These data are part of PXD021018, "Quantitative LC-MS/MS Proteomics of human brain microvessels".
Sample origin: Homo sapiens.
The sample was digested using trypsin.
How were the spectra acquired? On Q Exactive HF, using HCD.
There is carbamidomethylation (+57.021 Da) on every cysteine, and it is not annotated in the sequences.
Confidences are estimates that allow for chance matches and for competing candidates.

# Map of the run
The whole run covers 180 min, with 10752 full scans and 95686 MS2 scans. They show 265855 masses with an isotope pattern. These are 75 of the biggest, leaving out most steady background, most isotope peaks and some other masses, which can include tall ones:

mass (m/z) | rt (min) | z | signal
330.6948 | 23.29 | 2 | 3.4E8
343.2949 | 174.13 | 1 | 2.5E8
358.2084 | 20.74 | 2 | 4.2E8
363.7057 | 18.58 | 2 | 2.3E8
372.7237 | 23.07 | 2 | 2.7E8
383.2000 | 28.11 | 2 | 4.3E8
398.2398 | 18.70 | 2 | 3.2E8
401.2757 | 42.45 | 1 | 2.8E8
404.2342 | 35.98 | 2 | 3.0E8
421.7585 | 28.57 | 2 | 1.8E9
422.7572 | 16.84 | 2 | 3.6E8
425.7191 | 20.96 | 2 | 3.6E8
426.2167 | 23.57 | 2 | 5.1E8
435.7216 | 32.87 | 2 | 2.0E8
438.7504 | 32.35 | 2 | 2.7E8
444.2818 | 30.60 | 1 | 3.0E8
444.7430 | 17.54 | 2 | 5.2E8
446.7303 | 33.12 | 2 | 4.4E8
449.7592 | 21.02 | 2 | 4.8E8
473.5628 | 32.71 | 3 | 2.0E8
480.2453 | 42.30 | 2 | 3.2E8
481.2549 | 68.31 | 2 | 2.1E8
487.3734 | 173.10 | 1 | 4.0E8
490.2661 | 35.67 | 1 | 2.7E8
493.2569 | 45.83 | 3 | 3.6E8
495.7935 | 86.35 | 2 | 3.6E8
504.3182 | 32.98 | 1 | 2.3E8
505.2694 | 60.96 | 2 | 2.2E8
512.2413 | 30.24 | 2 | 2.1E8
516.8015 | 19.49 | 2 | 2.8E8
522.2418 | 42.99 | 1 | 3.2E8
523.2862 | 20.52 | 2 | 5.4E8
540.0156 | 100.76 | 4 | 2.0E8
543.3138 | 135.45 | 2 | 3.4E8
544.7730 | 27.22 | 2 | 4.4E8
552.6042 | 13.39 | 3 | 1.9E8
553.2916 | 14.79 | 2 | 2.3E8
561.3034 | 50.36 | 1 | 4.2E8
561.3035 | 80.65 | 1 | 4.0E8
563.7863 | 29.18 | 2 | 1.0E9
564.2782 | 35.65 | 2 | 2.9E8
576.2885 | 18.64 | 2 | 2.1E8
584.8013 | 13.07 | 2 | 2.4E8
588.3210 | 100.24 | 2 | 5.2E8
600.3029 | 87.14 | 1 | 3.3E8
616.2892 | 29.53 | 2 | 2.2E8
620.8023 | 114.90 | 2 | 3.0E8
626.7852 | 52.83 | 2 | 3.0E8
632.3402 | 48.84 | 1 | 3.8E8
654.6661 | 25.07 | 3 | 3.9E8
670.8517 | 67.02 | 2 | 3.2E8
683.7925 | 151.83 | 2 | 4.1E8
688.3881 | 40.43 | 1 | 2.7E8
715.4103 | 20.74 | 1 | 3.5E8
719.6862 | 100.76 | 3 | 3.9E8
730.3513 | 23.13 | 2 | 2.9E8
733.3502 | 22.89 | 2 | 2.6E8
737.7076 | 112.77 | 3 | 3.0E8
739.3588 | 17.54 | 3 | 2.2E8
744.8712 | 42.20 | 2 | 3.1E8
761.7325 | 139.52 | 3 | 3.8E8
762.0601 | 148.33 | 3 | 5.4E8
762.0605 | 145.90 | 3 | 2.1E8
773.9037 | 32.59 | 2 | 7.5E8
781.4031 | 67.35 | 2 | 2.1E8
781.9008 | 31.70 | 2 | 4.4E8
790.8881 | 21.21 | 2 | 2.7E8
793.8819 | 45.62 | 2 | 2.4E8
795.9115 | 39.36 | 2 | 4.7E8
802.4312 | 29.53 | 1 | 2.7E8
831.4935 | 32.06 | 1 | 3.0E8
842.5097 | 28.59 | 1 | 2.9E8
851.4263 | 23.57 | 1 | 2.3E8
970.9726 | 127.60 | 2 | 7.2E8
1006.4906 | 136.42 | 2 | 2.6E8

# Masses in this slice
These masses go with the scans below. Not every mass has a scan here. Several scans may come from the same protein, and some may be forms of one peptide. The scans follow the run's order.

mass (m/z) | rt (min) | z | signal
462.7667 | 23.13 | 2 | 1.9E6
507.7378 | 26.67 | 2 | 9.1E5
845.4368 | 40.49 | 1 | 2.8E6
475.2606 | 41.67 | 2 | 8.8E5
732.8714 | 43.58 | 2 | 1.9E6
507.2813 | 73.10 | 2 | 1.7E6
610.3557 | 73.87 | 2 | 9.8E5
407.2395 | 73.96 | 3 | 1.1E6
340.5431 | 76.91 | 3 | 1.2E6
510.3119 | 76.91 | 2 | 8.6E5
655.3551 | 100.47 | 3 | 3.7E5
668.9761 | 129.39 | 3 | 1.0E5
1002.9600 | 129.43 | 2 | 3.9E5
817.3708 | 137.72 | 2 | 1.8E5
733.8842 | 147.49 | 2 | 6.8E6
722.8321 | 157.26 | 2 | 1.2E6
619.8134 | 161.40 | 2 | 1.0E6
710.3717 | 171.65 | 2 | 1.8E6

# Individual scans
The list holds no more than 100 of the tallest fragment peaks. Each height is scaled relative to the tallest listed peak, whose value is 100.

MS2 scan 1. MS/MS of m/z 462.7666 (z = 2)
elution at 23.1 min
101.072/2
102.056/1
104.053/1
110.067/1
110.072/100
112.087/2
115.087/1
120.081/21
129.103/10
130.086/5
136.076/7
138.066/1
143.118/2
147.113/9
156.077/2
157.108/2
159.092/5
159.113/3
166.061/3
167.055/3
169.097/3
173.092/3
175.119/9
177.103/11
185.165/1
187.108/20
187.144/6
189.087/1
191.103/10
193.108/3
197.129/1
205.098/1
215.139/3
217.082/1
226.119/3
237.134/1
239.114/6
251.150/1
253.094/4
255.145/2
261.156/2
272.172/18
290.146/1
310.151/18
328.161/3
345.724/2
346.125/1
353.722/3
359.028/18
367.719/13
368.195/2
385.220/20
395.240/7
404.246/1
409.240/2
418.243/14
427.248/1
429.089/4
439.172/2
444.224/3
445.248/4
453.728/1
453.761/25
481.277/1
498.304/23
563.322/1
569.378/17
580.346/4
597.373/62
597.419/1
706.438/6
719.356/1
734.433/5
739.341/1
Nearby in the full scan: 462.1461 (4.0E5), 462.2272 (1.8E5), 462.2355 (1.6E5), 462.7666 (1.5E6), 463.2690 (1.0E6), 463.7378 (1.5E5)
Assignments:
191.103 → y2 +TA
328.161 → y3 +H
385.220 → b3 +RLD
498.304 → b4 +L
597.373 → b5 +V
734.433 → b6 +H
367.719 → b6^2
418.243 → b7^2 +T
173.092 → y2-H2O
310.151 → y3-H2O
368.195 → b3-NH3
481.277 → b4-NH3
580.346 → b5-NH3
409.240 → b7-H2O^2
569.378 → a5
706.438 → a6
453.761 → prec-H2O^2
237.134 → internal-VH
239.114 → internal-HT
110.072 → imm. H
112.087 → imm. R-NH3
Top candidate: RLDLVHTA
Estimated confidence: 95%
Protein: U5 small nuclear ribonucleoprotein 200 kDa helicase (SNRNP200, O75643)

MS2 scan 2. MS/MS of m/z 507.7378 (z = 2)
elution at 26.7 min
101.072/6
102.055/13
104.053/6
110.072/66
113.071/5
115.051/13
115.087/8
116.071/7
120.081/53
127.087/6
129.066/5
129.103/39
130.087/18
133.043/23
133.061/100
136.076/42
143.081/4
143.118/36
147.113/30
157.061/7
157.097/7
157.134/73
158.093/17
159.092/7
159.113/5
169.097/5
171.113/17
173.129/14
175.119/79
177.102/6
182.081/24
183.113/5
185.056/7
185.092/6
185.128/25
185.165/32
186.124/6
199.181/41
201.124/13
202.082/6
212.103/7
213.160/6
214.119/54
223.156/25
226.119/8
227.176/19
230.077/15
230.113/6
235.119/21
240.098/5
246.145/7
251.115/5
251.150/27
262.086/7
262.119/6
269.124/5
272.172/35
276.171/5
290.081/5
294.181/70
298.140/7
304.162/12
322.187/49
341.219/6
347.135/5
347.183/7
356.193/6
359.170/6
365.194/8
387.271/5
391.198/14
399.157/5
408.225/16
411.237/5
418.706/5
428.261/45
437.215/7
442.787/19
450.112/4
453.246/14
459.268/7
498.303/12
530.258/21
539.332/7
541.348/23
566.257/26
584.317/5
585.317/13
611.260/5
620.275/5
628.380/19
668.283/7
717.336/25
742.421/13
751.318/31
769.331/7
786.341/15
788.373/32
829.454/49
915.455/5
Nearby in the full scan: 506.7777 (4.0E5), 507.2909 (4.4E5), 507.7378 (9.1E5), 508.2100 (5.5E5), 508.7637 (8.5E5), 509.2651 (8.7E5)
Assignments:
133.061 → y1 +N
246.145 → y2 +I
251.150 → b2 +HI
365.194 → b3 +N
611.260 → b5 +MD
668.283 → b6 +G
769.331 → b7 +T
115.051 → y1-H2O
347.183 → b3-H2O
751.318 → b7-H2O
223.156 → a2
104.053 → imm. M
110.072 → imm. H
Top candidate: HINMDGTIN
Estimated confidence: 75%
Protein: U5 small nuclear ribonucleoprotein 200 kDa helicase (SNRNP200, O75643), if the peptide is right

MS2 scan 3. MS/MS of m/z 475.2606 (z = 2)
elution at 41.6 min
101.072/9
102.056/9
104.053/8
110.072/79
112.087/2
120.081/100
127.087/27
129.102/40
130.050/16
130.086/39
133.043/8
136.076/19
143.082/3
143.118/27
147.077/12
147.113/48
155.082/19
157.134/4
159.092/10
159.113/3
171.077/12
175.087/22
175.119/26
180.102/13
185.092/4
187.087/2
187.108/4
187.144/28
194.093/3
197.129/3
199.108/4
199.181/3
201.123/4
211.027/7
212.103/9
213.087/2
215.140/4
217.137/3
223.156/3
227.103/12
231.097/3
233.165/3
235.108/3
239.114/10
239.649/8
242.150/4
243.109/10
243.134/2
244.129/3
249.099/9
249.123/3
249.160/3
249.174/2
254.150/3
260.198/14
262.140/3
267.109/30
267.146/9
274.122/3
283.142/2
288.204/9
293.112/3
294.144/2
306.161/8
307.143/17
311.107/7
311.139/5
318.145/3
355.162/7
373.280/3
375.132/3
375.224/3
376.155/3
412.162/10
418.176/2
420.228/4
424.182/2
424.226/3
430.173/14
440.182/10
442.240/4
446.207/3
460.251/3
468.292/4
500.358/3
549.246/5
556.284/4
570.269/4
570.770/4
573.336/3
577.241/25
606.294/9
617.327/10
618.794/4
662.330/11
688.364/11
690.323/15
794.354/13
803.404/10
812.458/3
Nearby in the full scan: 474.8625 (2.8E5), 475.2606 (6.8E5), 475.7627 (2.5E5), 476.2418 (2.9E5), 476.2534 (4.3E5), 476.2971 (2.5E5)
Assignments:
147.113 → y1 +K
260.198 → y2 +L
373.280 → y3 +L
812.458 → y6 +EYF
267.109 → b2 +HE
430.173 → b3 +Y
577.241 → b4 +F
690.323 → b5 +L
803.404 → b6 +L
129.102 → y1-H2O
130.086 → y1-NH3
249.099 → b2-H2O
412.162 → b3-H2O
239.114 → a2
549.246 → a4
662.330 → a5
283.142 → internal-YF-CO
293.112 → internal-EY
311.139 → internal-YF
424.226 → internal-YFL
440.182 → internal-EYF
102.056 → imm. E
110.072 → imm. H
120.081 → imm. F
136.076 → imm. Y
Top candidate: HEYFLLK
Estimated confidence: 98%
Protein: U5 small nuclear ribonucleoprotein 200 kDa helicase (SNRNP200, O75643)

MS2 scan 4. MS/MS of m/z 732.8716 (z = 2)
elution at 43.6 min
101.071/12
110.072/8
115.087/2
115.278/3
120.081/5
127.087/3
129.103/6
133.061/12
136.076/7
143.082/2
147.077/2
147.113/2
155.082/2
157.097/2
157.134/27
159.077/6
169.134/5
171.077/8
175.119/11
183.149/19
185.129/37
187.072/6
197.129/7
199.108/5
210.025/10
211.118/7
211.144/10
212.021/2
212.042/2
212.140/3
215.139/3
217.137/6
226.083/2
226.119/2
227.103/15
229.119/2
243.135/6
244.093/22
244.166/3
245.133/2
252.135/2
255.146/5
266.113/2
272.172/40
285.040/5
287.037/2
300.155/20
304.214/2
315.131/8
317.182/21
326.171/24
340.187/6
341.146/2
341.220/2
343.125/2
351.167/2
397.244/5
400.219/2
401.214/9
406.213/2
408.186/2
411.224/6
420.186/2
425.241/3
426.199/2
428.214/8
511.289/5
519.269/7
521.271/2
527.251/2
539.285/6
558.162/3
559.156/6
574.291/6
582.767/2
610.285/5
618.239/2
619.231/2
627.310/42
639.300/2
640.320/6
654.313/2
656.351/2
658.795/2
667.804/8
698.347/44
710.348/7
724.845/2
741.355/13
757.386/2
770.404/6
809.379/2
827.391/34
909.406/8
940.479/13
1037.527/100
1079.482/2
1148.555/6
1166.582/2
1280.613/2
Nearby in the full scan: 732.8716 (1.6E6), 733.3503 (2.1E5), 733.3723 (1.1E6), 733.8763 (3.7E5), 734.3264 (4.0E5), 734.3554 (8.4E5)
Assignments:
175.119 → y1 +R
272.172 → y2 +P
401.214 → y3 +E
627.310 → y5 +PE
698.347 → y6 +A
827.391 → y7 +E
940.479 → y8 +I
1037.527 → y9 +P
519.269 → y9^2
1280.613 → y11 +DQ
185.129 → b2 +LA
300.155 → b3 +D
428.214 → b4 +Q
255.146 → y2-NH3
610.285 → y5-NH3
809.379 → y7-H2O
1148.555 → y10-NH3
574.291 → y10-H2O^2
157.134 → a2
400.219 → a4
159.077 → internal-AD-CO
183.149 → internal-PI-CO
187.072 → internal-AD
199.108 → internal-PE-CO
211.144 → internal-PI
215.139 → internal-IE-CO
226.119 → internal-QP
227.103 → internal-PE
243.135 → internal-IE
244.093 → internal-DQ
315.131 → internal-ADQ
340.187 → internal-PIE
341.146 → internal-DQP
411.224 → internal-PIEA
101.071 → imm. Q
Top candidate: LADQPIEAPEEPR
Estimated confidence: 99%
Protein: Utrophin (UTRN, P46939)

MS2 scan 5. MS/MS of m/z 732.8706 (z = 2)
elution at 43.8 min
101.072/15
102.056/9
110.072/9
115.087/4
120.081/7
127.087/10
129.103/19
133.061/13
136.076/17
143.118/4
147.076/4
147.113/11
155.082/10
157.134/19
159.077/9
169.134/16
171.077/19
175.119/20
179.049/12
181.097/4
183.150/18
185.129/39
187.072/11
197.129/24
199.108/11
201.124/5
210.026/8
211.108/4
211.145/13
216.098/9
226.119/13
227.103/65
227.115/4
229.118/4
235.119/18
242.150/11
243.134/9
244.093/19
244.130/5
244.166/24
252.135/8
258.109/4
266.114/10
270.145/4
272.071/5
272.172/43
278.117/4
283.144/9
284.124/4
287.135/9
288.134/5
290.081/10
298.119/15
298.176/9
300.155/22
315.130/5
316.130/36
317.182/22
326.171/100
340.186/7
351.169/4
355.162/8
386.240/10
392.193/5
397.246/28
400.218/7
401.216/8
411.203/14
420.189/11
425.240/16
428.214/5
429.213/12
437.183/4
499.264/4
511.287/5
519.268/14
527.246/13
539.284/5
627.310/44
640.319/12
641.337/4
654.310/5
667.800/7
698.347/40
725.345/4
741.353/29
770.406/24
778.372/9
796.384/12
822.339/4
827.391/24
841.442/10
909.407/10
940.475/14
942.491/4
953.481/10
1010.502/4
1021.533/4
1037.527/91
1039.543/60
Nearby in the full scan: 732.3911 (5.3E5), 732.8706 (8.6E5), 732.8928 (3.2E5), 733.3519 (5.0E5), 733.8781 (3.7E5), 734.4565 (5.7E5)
Same precursor as scan 4 and at about the same time. Shared peaks include that scan's y2, y3, y5, y6, y7, y8, y9 and y9^2.
Assignments:
175.119 → y1 +R
272.172 → y2 +P
401.216 → y3 +E
627.310 → y5 +PE
698.347 → y6 +A
827.391 → y7 +E
940.475 → y8 +I
1037.527 → y9 +P
519.268 → y9^2
185.129 → b2 +LA
300.155 → b3 +D
428.214 → b4 +Q
157.134 → a2
400.218 → a4
315.130 → internal-ADQ
340.186 → internal-PIE
101.072 → imm. Q
102.056 → imm. E
Top candidate: LADQPIEAPEEPR
Estimated confidence: 99%
Protein: Utrophin (UTRN, P46939)

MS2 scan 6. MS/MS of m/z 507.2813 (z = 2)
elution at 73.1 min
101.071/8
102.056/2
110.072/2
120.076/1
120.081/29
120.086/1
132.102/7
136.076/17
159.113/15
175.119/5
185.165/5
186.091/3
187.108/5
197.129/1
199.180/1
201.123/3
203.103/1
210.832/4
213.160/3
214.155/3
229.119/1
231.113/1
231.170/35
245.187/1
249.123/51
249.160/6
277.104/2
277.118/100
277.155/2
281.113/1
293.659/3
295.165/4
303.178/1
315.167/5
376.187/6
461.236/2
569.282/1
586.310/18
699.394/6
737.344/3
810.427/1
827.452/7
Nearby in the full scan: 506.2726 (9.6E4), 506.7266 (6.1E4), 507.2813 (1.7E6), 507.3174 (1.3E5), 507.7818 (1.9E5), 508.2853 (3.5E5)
Assignments:
175.119 → y1 +R
303.178 → y2 +Q
586.310 → y4 +PW
293.659 → y4^2
699.394 → y5 +L
827.452 → y6 +Q
187.108 → b2 +SV
315.167 → b3 +Q
569.282 → y4-NH3
810.427 → y6-NH3
159.113 → a2
101.071 → imm. Q
Top candidate: SVQLPWQR
Estimated confidence: 99%
Protein: Utrophin (UTRN, P46939)

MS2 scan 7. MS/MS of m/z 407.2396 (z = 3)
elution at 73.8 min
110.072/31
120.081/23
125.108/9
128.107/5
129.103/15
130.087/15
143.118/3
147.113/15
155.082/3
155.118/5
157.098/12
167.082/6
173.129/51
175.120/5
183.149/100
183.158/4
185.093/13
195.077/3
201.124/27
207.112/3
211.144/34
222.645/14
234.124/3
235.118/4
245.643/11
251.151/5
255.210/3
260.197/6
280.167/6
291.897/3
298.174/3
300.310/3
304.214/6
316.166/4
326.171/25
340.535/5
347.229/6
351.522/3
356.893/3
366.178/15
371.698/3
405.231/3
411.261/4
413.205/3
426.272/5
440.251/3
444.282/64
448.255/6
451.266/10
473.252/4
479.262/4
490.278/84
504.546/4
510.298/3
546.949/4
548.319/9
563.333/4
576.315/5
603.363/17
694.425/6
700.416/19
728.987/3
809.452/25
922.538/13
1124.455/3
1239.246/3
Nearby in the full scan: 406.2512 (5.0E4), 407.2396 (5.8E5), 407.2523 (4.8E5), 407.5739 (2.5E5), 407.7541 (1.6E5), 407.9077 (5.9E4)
Assignments:
147.113 → y1 +K
260.197 → y2 +L
347.229 → y3 +S
444.282 → y4 +P
222.645 → y4^2
694.425 → y6 +LH
809.452 → y7 +D
405.231 → y7^2
922.538 → y8 +L
510.298 → y9^2 +P
340.535 → y9^3
201.124 → b2 +LS
298.174 → b3 +P
411.261 → b4 +L
129.103 → y1-H2O
130.087 → y1-NH3
426.272 → y4-H2O
563.333 → y5-H2O
280.167 → b3-H2O
173.129 → a2
326.171 → internal-PLD
366.178 → internal-DLH
413.205 → internal-SPLD
479.262 → internal-LDLH
576.315 → internal-PLDLH
110.072 → imm. H
Top candidate: LSPLDLHPSLK
Estimated confidence: 99%
Protein: Utrophin (UTRN, P46939)

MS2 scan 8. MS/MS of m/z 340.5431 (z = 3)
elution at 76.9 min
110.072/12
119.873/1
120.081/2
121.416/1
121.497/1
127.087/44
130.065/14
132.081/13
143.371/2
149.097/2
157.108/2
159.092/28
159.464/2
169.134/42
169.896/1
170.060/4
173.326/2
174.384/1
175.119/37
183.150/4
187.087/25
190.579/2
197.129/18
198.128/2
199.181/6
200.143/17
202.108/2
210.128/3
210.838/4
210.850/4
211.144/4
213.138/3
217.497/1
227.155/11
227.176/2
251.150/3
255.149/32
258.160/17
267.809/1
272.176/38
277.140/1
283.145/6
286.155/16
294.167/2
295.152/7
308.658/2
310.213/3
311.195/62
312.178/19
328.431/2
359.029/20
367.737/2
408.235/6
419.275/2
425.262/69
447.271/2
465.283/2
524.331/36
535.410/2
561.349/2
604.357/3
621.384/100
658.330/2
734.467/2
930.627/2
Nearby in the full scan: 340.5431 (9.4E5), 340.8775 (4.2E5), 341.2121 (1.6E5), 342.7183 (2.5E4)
Assignments:
175.119 → y1 +R
312.178 → y2 +H
425.262 → y3 +L
524.331 → y4 +V
621.384 → y5 +P
311.195 → y5^2
734.467 → y6 +L
367.737 → y6^2
286.155 → b2 +VW
157.108 → y1-H2O
294.167 → y2-H2O
295.152 → y2-NH3
408.235 → y3-NH3
604.357 → y5-NH3
258.160 → a2
169.134 → internal-PV-CO
183.150 → internal-LP-CO
197.129 → internal-PV
211.144 → internal-LP
251.150 → internal-LH
310.213 → internal-LPV
447.271 → internal-PVLH
110.072 → imm. H
159.092 → imm. W
Top candidate: VWLPVLHR
Estimated confidence: 99%
Protein: Utrophin (UTRN, P46939) (or a close relative)

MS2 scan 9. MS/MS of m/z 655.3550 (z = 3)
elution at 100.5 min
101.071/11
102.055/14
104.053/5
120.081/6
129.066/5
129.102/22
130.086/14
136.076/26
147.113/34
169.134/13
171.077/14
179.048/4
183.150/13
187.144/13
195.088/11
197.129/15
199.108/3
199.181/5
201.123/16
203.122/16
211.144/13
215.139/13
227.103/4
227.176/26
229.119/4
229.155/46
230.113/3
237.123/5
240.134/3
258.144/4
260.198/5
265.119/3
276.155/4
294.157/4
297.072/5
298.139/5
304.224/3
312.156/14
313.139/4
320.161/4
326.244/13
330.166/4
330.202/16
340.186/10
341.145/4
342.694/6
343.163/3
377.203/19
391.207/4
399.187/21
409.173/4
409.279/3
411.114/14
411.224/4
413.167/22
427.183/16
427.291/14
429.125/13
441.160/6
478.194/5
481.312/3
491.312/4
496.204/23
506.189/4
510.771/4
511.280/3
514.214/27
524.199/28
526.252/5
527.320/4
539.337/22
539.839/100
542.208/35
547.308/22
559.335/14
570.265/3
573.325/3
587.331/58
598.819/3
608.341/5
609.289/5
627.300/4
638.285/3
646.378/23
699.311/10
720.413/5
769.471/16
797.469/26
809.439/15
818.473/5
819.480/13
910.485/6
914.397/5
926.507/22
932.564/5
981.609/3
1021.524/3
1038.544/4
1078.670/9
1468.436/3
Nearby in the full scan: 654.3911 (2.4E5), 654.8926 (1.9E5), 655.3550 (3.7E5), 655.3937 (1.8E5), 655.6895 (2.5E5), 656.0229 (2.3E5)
Assignments:
147.113 → y1 +K
276.155 → y2 +E
377.203 → y3 +T
547.308 → y5 +GI
646.378 → y6 +V
809.439 → y7 +Y
910.485 → y8 +T
1038.544 → y9 +Q
391.207 → b3 +SFR
587.331 → b5 +PV
342.694 → b6^2 +P
797.469 → b7 +L
926.507 → b8 +E
129.102 → y1-H2O
130.086 → y1-NH3
258.144 → y2-H2O
1021.524 → y9-NH3
510.771 → y9-H2O^2
559.335 → a5
769.471 → a7
320.161 → internal-YVG
340.186 → internal-PLE
101.071 → imm. Q
102.055 → imm. E
120.081 → imm. F
136.076 → imm. Y
Top candidate: SFRPVPLEQTYVGITEK
Estimated confidence: 99%
Protein: U5 small nuclear ribonucleoprotein 200 kDa helicase (SNRNP200, O75643)

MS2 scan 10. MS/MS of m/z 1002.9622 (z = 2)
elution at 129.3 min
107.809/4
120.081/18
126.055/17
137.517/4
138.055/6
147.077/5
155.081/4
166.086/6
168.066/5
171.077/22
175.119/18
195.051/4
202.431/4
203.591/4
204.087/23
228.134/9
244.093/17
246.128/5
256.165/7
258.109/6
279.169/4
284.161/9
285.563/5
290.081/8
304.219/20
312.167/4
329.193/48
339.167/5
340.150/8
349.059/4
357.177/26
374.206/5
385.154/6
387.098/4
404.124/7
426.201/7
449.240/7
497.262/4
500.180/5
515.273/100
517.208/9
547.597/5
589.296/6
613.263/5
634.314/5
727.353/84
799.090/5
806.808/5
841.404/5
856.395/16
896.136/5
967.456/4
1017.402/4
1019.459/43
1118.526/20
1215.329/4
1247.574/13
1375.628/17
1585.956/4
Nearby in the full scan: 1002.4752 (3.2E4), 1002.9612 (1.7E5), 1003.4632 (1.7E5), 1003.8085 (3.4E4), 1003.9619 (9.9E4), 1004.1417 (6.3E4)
Assignments:
175.119 → y1 +R
329.193 → y3 +PG
515.273 → y4 +W
727.353 → y6 +PD
856.395 → y7 +E
1019.459 → y8 +Y
1118.526 → y9 +V
1247.574 → y10 +E
228.134 → b2 +LN
357.177 → b3 +E
517.208 → b4 +C
1375.628 → b11
312.167 → y3-NH3
497.262 → y4-H2O
339.167 → b3-H2O
340.150 → b3-NH3
500.180 → b4-NH3
613.263 → b5-NH3
155.081 → internal-PG
244.093 → internal-NE
258.109 → internal-QE
290.081 → internal-EC
404.124 → internal-NEC
Top candidate: LNECLQEVYEPDWPGR
Estimated confidence: 99%
Protein: Myc box-dependent-interacting protein 1 (BIN1, O00499)

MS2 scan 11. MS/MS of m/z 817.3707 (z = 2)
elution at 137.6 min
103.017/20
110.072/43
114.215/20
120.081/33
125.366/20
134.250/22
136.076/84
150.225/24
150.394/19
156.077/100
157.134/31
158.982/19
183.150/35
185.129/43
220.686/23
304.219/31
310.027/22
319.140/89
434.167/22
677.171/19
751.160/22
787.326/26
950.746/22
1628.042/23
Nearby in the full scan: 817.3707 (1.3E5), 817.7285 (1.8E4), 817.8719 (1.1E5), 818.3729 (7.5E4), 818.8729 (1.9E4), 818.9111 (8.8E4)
Assignments:
156.077 → y1 +H
319.140 → y2 +Y
434.167 → y3 +D
185.129 → b2 +IA
157.134 → a2
110.072 → imm. H
136.076 → imm. Y
Top candidate: IAENNDLLWMDYH
Estimated confidence: 70%
Protein: Myc box-dependent-interacting protein 1 (BIN1, O00499), if the peptide is right

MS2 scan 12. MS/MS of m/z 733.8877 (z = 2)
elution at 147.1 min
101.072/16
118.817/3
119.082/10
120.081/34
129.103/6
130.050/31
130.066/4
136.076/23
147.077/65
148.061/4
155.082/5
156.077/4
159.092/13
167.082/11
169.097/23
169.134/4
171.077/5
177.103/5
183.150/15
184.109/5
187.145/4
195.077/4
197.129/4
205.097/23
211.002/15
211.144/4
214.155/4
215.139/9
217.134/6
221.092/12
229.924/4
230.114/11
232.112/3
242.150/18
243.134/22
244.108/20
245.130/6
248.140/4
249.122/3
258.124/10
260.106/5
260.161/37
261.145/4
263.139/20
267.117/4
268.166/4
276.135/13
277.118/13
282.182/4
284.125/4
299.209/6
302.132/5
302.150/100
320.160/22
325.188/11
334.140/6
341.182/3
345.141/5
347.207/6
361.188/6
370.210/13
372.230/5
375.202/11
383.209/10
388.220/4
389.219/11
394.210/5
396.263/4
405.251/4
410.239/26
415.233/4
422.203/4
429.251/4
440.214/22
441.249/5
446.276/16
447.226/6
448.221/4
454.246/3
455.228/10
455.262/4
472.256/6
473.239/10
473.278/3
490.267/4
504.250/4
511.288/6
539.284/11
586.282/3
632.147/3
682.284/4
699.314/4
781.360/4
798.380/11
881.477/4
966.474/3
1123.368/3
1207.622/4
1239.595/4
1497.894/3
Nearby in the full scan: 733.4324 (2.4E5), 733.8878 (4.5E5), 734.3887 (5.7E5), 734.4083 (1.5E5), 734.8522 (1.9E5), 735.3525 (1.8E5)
Assignments:
147.077 → y1 +Q
260.161 → y2 +L
388.220 → y3 +Q
260.106 → b2 +QM
699.314 → b7
798.380 → b8 +V
966.474 → b10 +PA
1207.622 → b12 +LQ
130.050 → y1-NH3
242.150 → y2-H2O
243.134 → y2-NH3
370.210 → y3-H2O
682.284 → b7-NH3
781.360 → b8-NH3
101.072 → a1
232.112 → a2
268.166 → internal-PIG
282.182 → internal-PAL
325.188 → internal-PIGG
410.239 → internal-PALQ
440.214 → internal-PIGGD
539.284 → internal-PIGGDV
Top candidate: QMPIGGDVPALQLQ
Estimated confidence: 75%
Other candidates: MQPIGGDVPALQLQ (confidence 20%)
Protein: Utrophin (UTRN, P46939), if the peptide is right

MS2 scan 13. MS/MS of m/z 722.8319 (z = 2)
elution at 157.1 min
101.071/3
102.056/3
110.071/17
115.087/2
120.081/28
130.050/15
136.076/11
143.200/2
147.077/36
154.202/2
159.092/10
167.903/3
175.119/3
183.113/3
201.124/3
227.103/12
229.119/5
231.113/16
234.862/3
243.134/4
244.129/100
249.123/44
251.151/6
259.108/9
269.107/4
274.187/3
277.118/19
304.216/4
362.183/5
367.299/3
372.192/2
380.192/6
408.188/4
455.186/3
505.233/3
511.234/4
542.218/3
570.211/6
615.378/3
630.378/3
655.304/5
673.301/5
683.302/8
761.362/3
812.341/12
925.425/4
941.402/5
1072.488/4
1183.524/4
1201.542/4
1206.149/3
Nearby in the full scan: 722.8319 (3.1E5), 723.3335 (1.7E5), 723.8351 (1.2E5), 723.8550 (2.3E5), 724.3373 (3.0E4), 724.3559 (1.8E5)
Assignments:
147.077 → y1 +Q
244.129 → y2 +P
277.118 → b2 +EF
505.233 → b4 +ID
1072.488 → b8
1201.542 → b9 +E
130.050 → y1-NH3
227.103 → y2-NH3
259.108 → b2-H2O
372.192 → b3-H2O
673.301 → b5-H2O
941.402 → b7-H2O
1183.524 → b9-H2O
102.056 → a1
249.123 → a2
201.124 → internal-ID-CO
229.119 → internal-ID
243.134 → internal-LE
251.151 → internal-HL
269.107 → internal-MH
362.183 → internal-HLE-H2O
380.192 → internal-HLE
455.186 → internal-WMH
511.234 → internal-MHLE
570.211 → internal-DWMH
101.071 → imm. Q
110.071 → imm. H
120.081 → imm. F
159.092 → imm. W
Top candidate: EFIDWMHLEPQ
Estimated confidence: 99%
Protein: Utrophin (UTRN, P46939)

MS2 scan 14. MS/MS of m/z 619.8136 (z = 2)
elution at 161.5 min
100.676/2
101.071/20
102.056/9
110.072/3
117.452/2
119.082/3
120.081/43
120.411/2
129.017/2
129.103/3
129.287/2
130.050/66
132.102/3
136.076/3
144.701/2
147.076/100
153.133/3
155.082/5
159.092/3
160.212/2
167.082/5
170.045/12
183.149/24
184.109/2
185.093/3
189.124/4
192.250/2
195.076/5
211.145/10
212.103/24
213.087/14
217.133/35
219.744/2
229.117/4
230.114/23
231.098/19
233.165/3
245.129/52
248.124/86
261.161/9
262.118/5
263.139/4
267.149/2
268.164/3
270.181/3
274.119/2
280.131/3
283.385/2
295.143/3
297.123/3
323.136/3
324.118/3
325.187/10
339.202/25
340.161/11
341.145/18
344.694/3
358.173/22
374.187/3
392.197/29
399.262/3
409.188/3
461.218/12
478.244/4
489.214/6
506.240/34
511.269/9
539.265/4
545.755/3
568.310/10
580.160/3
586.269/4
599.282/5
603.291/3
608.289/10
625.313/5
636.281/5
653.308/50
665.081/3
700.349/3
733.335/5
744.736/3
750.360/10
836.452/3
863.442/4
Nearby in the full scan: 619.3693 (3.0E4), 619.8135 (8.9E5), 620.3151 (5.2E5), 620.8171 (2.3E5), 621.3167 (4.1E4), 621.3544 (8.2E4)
Assignments:
147.076 → y1 +Q
248.124 → y2 +T
245.129 → b2 +FP
392.197 → b3 +F
539.265 → b4 +F
653.308 → b5 +N
750.360 → b6 +P
863.442 → b7 +I
130.050 → y1-NH3
230.114 → y2-H2O
231.098 → y2-NH3
358.173 → y3-H2O
568.310 → y5-H2O
374.187 → b3-H2O
636.281 → b5-NH3
733.335 → b6-NH3
217.133 → a2
511.269 → a4
625.313 → a5
183.149 → internal-PI-CO
184.109 → internal-NP-CO
211.145 → internal-PI
212.103 → internal-NP
262.118 → internal-FN
267.149 → internal-FF-CO
295.143 → internal-FF
325.187 → internal-NPI
339.202 → internal-PIQ
409.188 → internal-FFN
506.240 → internal-PFFN
603.291 → internal-PFFNP
101.071 → imm. Q
120.081 → imm. F
Top candidate: FPFFNPIQTQ
Estimated confidence: 99%
Protein: U5 small nuclear ribonucleoprotein 200 kDa helicase (SNRNP200, O75643)

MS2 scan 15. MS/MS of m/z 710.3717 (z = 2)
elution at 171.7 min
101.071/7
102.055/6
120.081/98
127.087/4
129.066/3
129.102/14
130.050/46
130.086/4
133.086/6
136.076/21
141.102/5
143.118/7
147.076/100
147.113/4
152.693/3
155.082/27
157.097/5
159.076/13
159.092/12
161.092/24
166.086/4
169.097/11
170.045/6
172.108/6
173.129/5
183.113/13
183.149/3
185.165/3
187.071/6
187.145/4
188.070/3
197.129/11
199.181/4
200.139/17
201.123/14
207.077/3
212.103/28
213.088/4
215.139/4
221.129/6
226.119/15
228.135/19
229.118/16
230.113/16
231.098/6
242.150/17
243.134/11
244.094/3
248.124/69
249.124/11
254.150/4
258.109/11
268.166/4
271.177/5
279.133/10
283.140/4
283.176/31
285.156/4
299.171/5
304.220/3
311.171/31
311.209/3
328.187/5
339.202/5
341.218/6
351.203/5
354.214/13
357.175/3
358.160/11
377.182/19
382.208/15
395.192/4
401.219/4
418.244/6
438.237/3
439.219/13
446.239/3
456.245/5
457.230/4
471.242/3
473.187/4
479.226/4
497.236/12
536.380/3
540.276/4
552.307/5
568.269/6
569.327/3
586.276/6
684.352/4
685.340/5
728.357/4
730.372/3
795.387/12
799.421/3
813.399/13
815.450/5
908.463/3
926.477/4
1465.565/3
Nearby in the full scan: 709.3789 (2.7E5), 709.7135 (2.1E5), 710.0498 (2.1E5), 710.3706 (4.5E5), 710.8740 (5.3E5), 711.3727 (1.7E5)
Assignments:
147.076 → y1 +Q
248.124 → y2 +T
395.192 → y3 +F
228.135 → b2 +QV
341.218 → b3 +L
456.245 → b4 +D
569.327 → b5 +L
813.399 → b7 +ED
926.477 → b8 +L
129.066 → y1-H2O
130.050 → y1-NH3
230.113 → y2-H2O
231.098 → y2-NH3
377.182 → y3-H2O
438.237 → b4-H2O
439.219 → b4-NH3
552.307 → b5-NH3
795.387 → b7-H2O
101.071 → a1
200.139 → a2
201.123 → internal-LD-CO
215.139 → internal-LE-CO
221.129 → internal-FT-CO
229.118 → internal-LD
243.134 → internal-LE
249.124 → internal-FT
328.187 → internal-VLD
358.160 → internal-DLE
457.230 → internal-EDLV
471.242 → internal-LDLE
473.187 → internal-DLED
102.055 → imm. E
120.081 → imm. F
Top candidate: QVLDLEDLVFTQ
Estimated confidence: 99%
Protein: U5 small nuclear ribonucleoprotein 200 kDa helicase (SNRNP200, O75643)

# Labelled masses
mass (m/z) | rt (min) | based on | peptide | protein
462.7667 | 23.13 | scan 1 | RLDLVHTA | SNRNP200
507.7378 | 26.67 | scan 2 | HINMDGTIN (uncertain) | SNRNP200, if the peptide is right
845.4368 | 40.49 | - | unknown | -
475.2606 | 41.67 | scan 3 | HEYFLLK | SNRNP200
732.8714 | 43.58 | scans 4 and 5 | LADQPIEAPEEPR | UTRN
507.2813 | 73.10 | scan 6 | SVQLPWQR | UTRN
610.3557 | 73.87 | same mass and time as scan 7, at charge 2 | LSPLDLHPSLK | UTRN
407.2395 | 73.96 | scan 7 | LSPLDLHPSLK | UTRN
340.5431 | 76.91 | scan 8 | VWLPVLHR | UTRN (or a close relative)
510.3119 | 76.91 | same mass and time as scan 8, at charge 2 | VWLPVLHR | UTRN (or a close relative)
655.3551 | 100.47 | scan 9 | SFRPVPLEQTYVGITEK | SNRNP200
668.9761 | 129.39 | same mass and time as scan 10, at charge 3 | LNECLQEVYEPDWPGR | BIN1
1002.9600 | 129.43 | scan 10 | LNECLQEVYEPDWPGR | BIN1
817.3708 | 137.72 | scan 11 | IAENNDLLWMDYH (uncertain) | BIN1, if the peptide is right
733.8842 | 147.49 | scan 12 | QMPIGGDVPALQLQ (uncertain) | UTRN, if the peptide is right
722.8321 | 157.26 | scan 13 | EFIDWMHLEPQ | UTRN
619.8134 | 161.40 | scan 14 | FPFFNPIQTQ | SNRNP200
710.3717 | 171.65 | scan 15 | QVLDLEDLVFTQ | SNRNP200

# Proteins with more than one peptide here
- Scans 1, 3, 9, 14 and 15: 5 peptides of U5 small nuclear ribonucleoprotein 200 kDa helicase (SNRNP200, O75643). These scans cover residues 407-418, 679-695, 953-960, 1236-1242 and 1325-1334 of its 2136 residues. Scan 2 may belong here too.
- Scans 4, 5, 6, 7, 8 and 13: 5 peptides of Utrophin (UTRN, P46939). These scans cover residues 2627-2639, 2759-2769, 2813-2820, 3037-3047 and 3050-3057 of its 3433 residues. 1 of the peptides could also come from a close relative. Scan 12 may belong here too.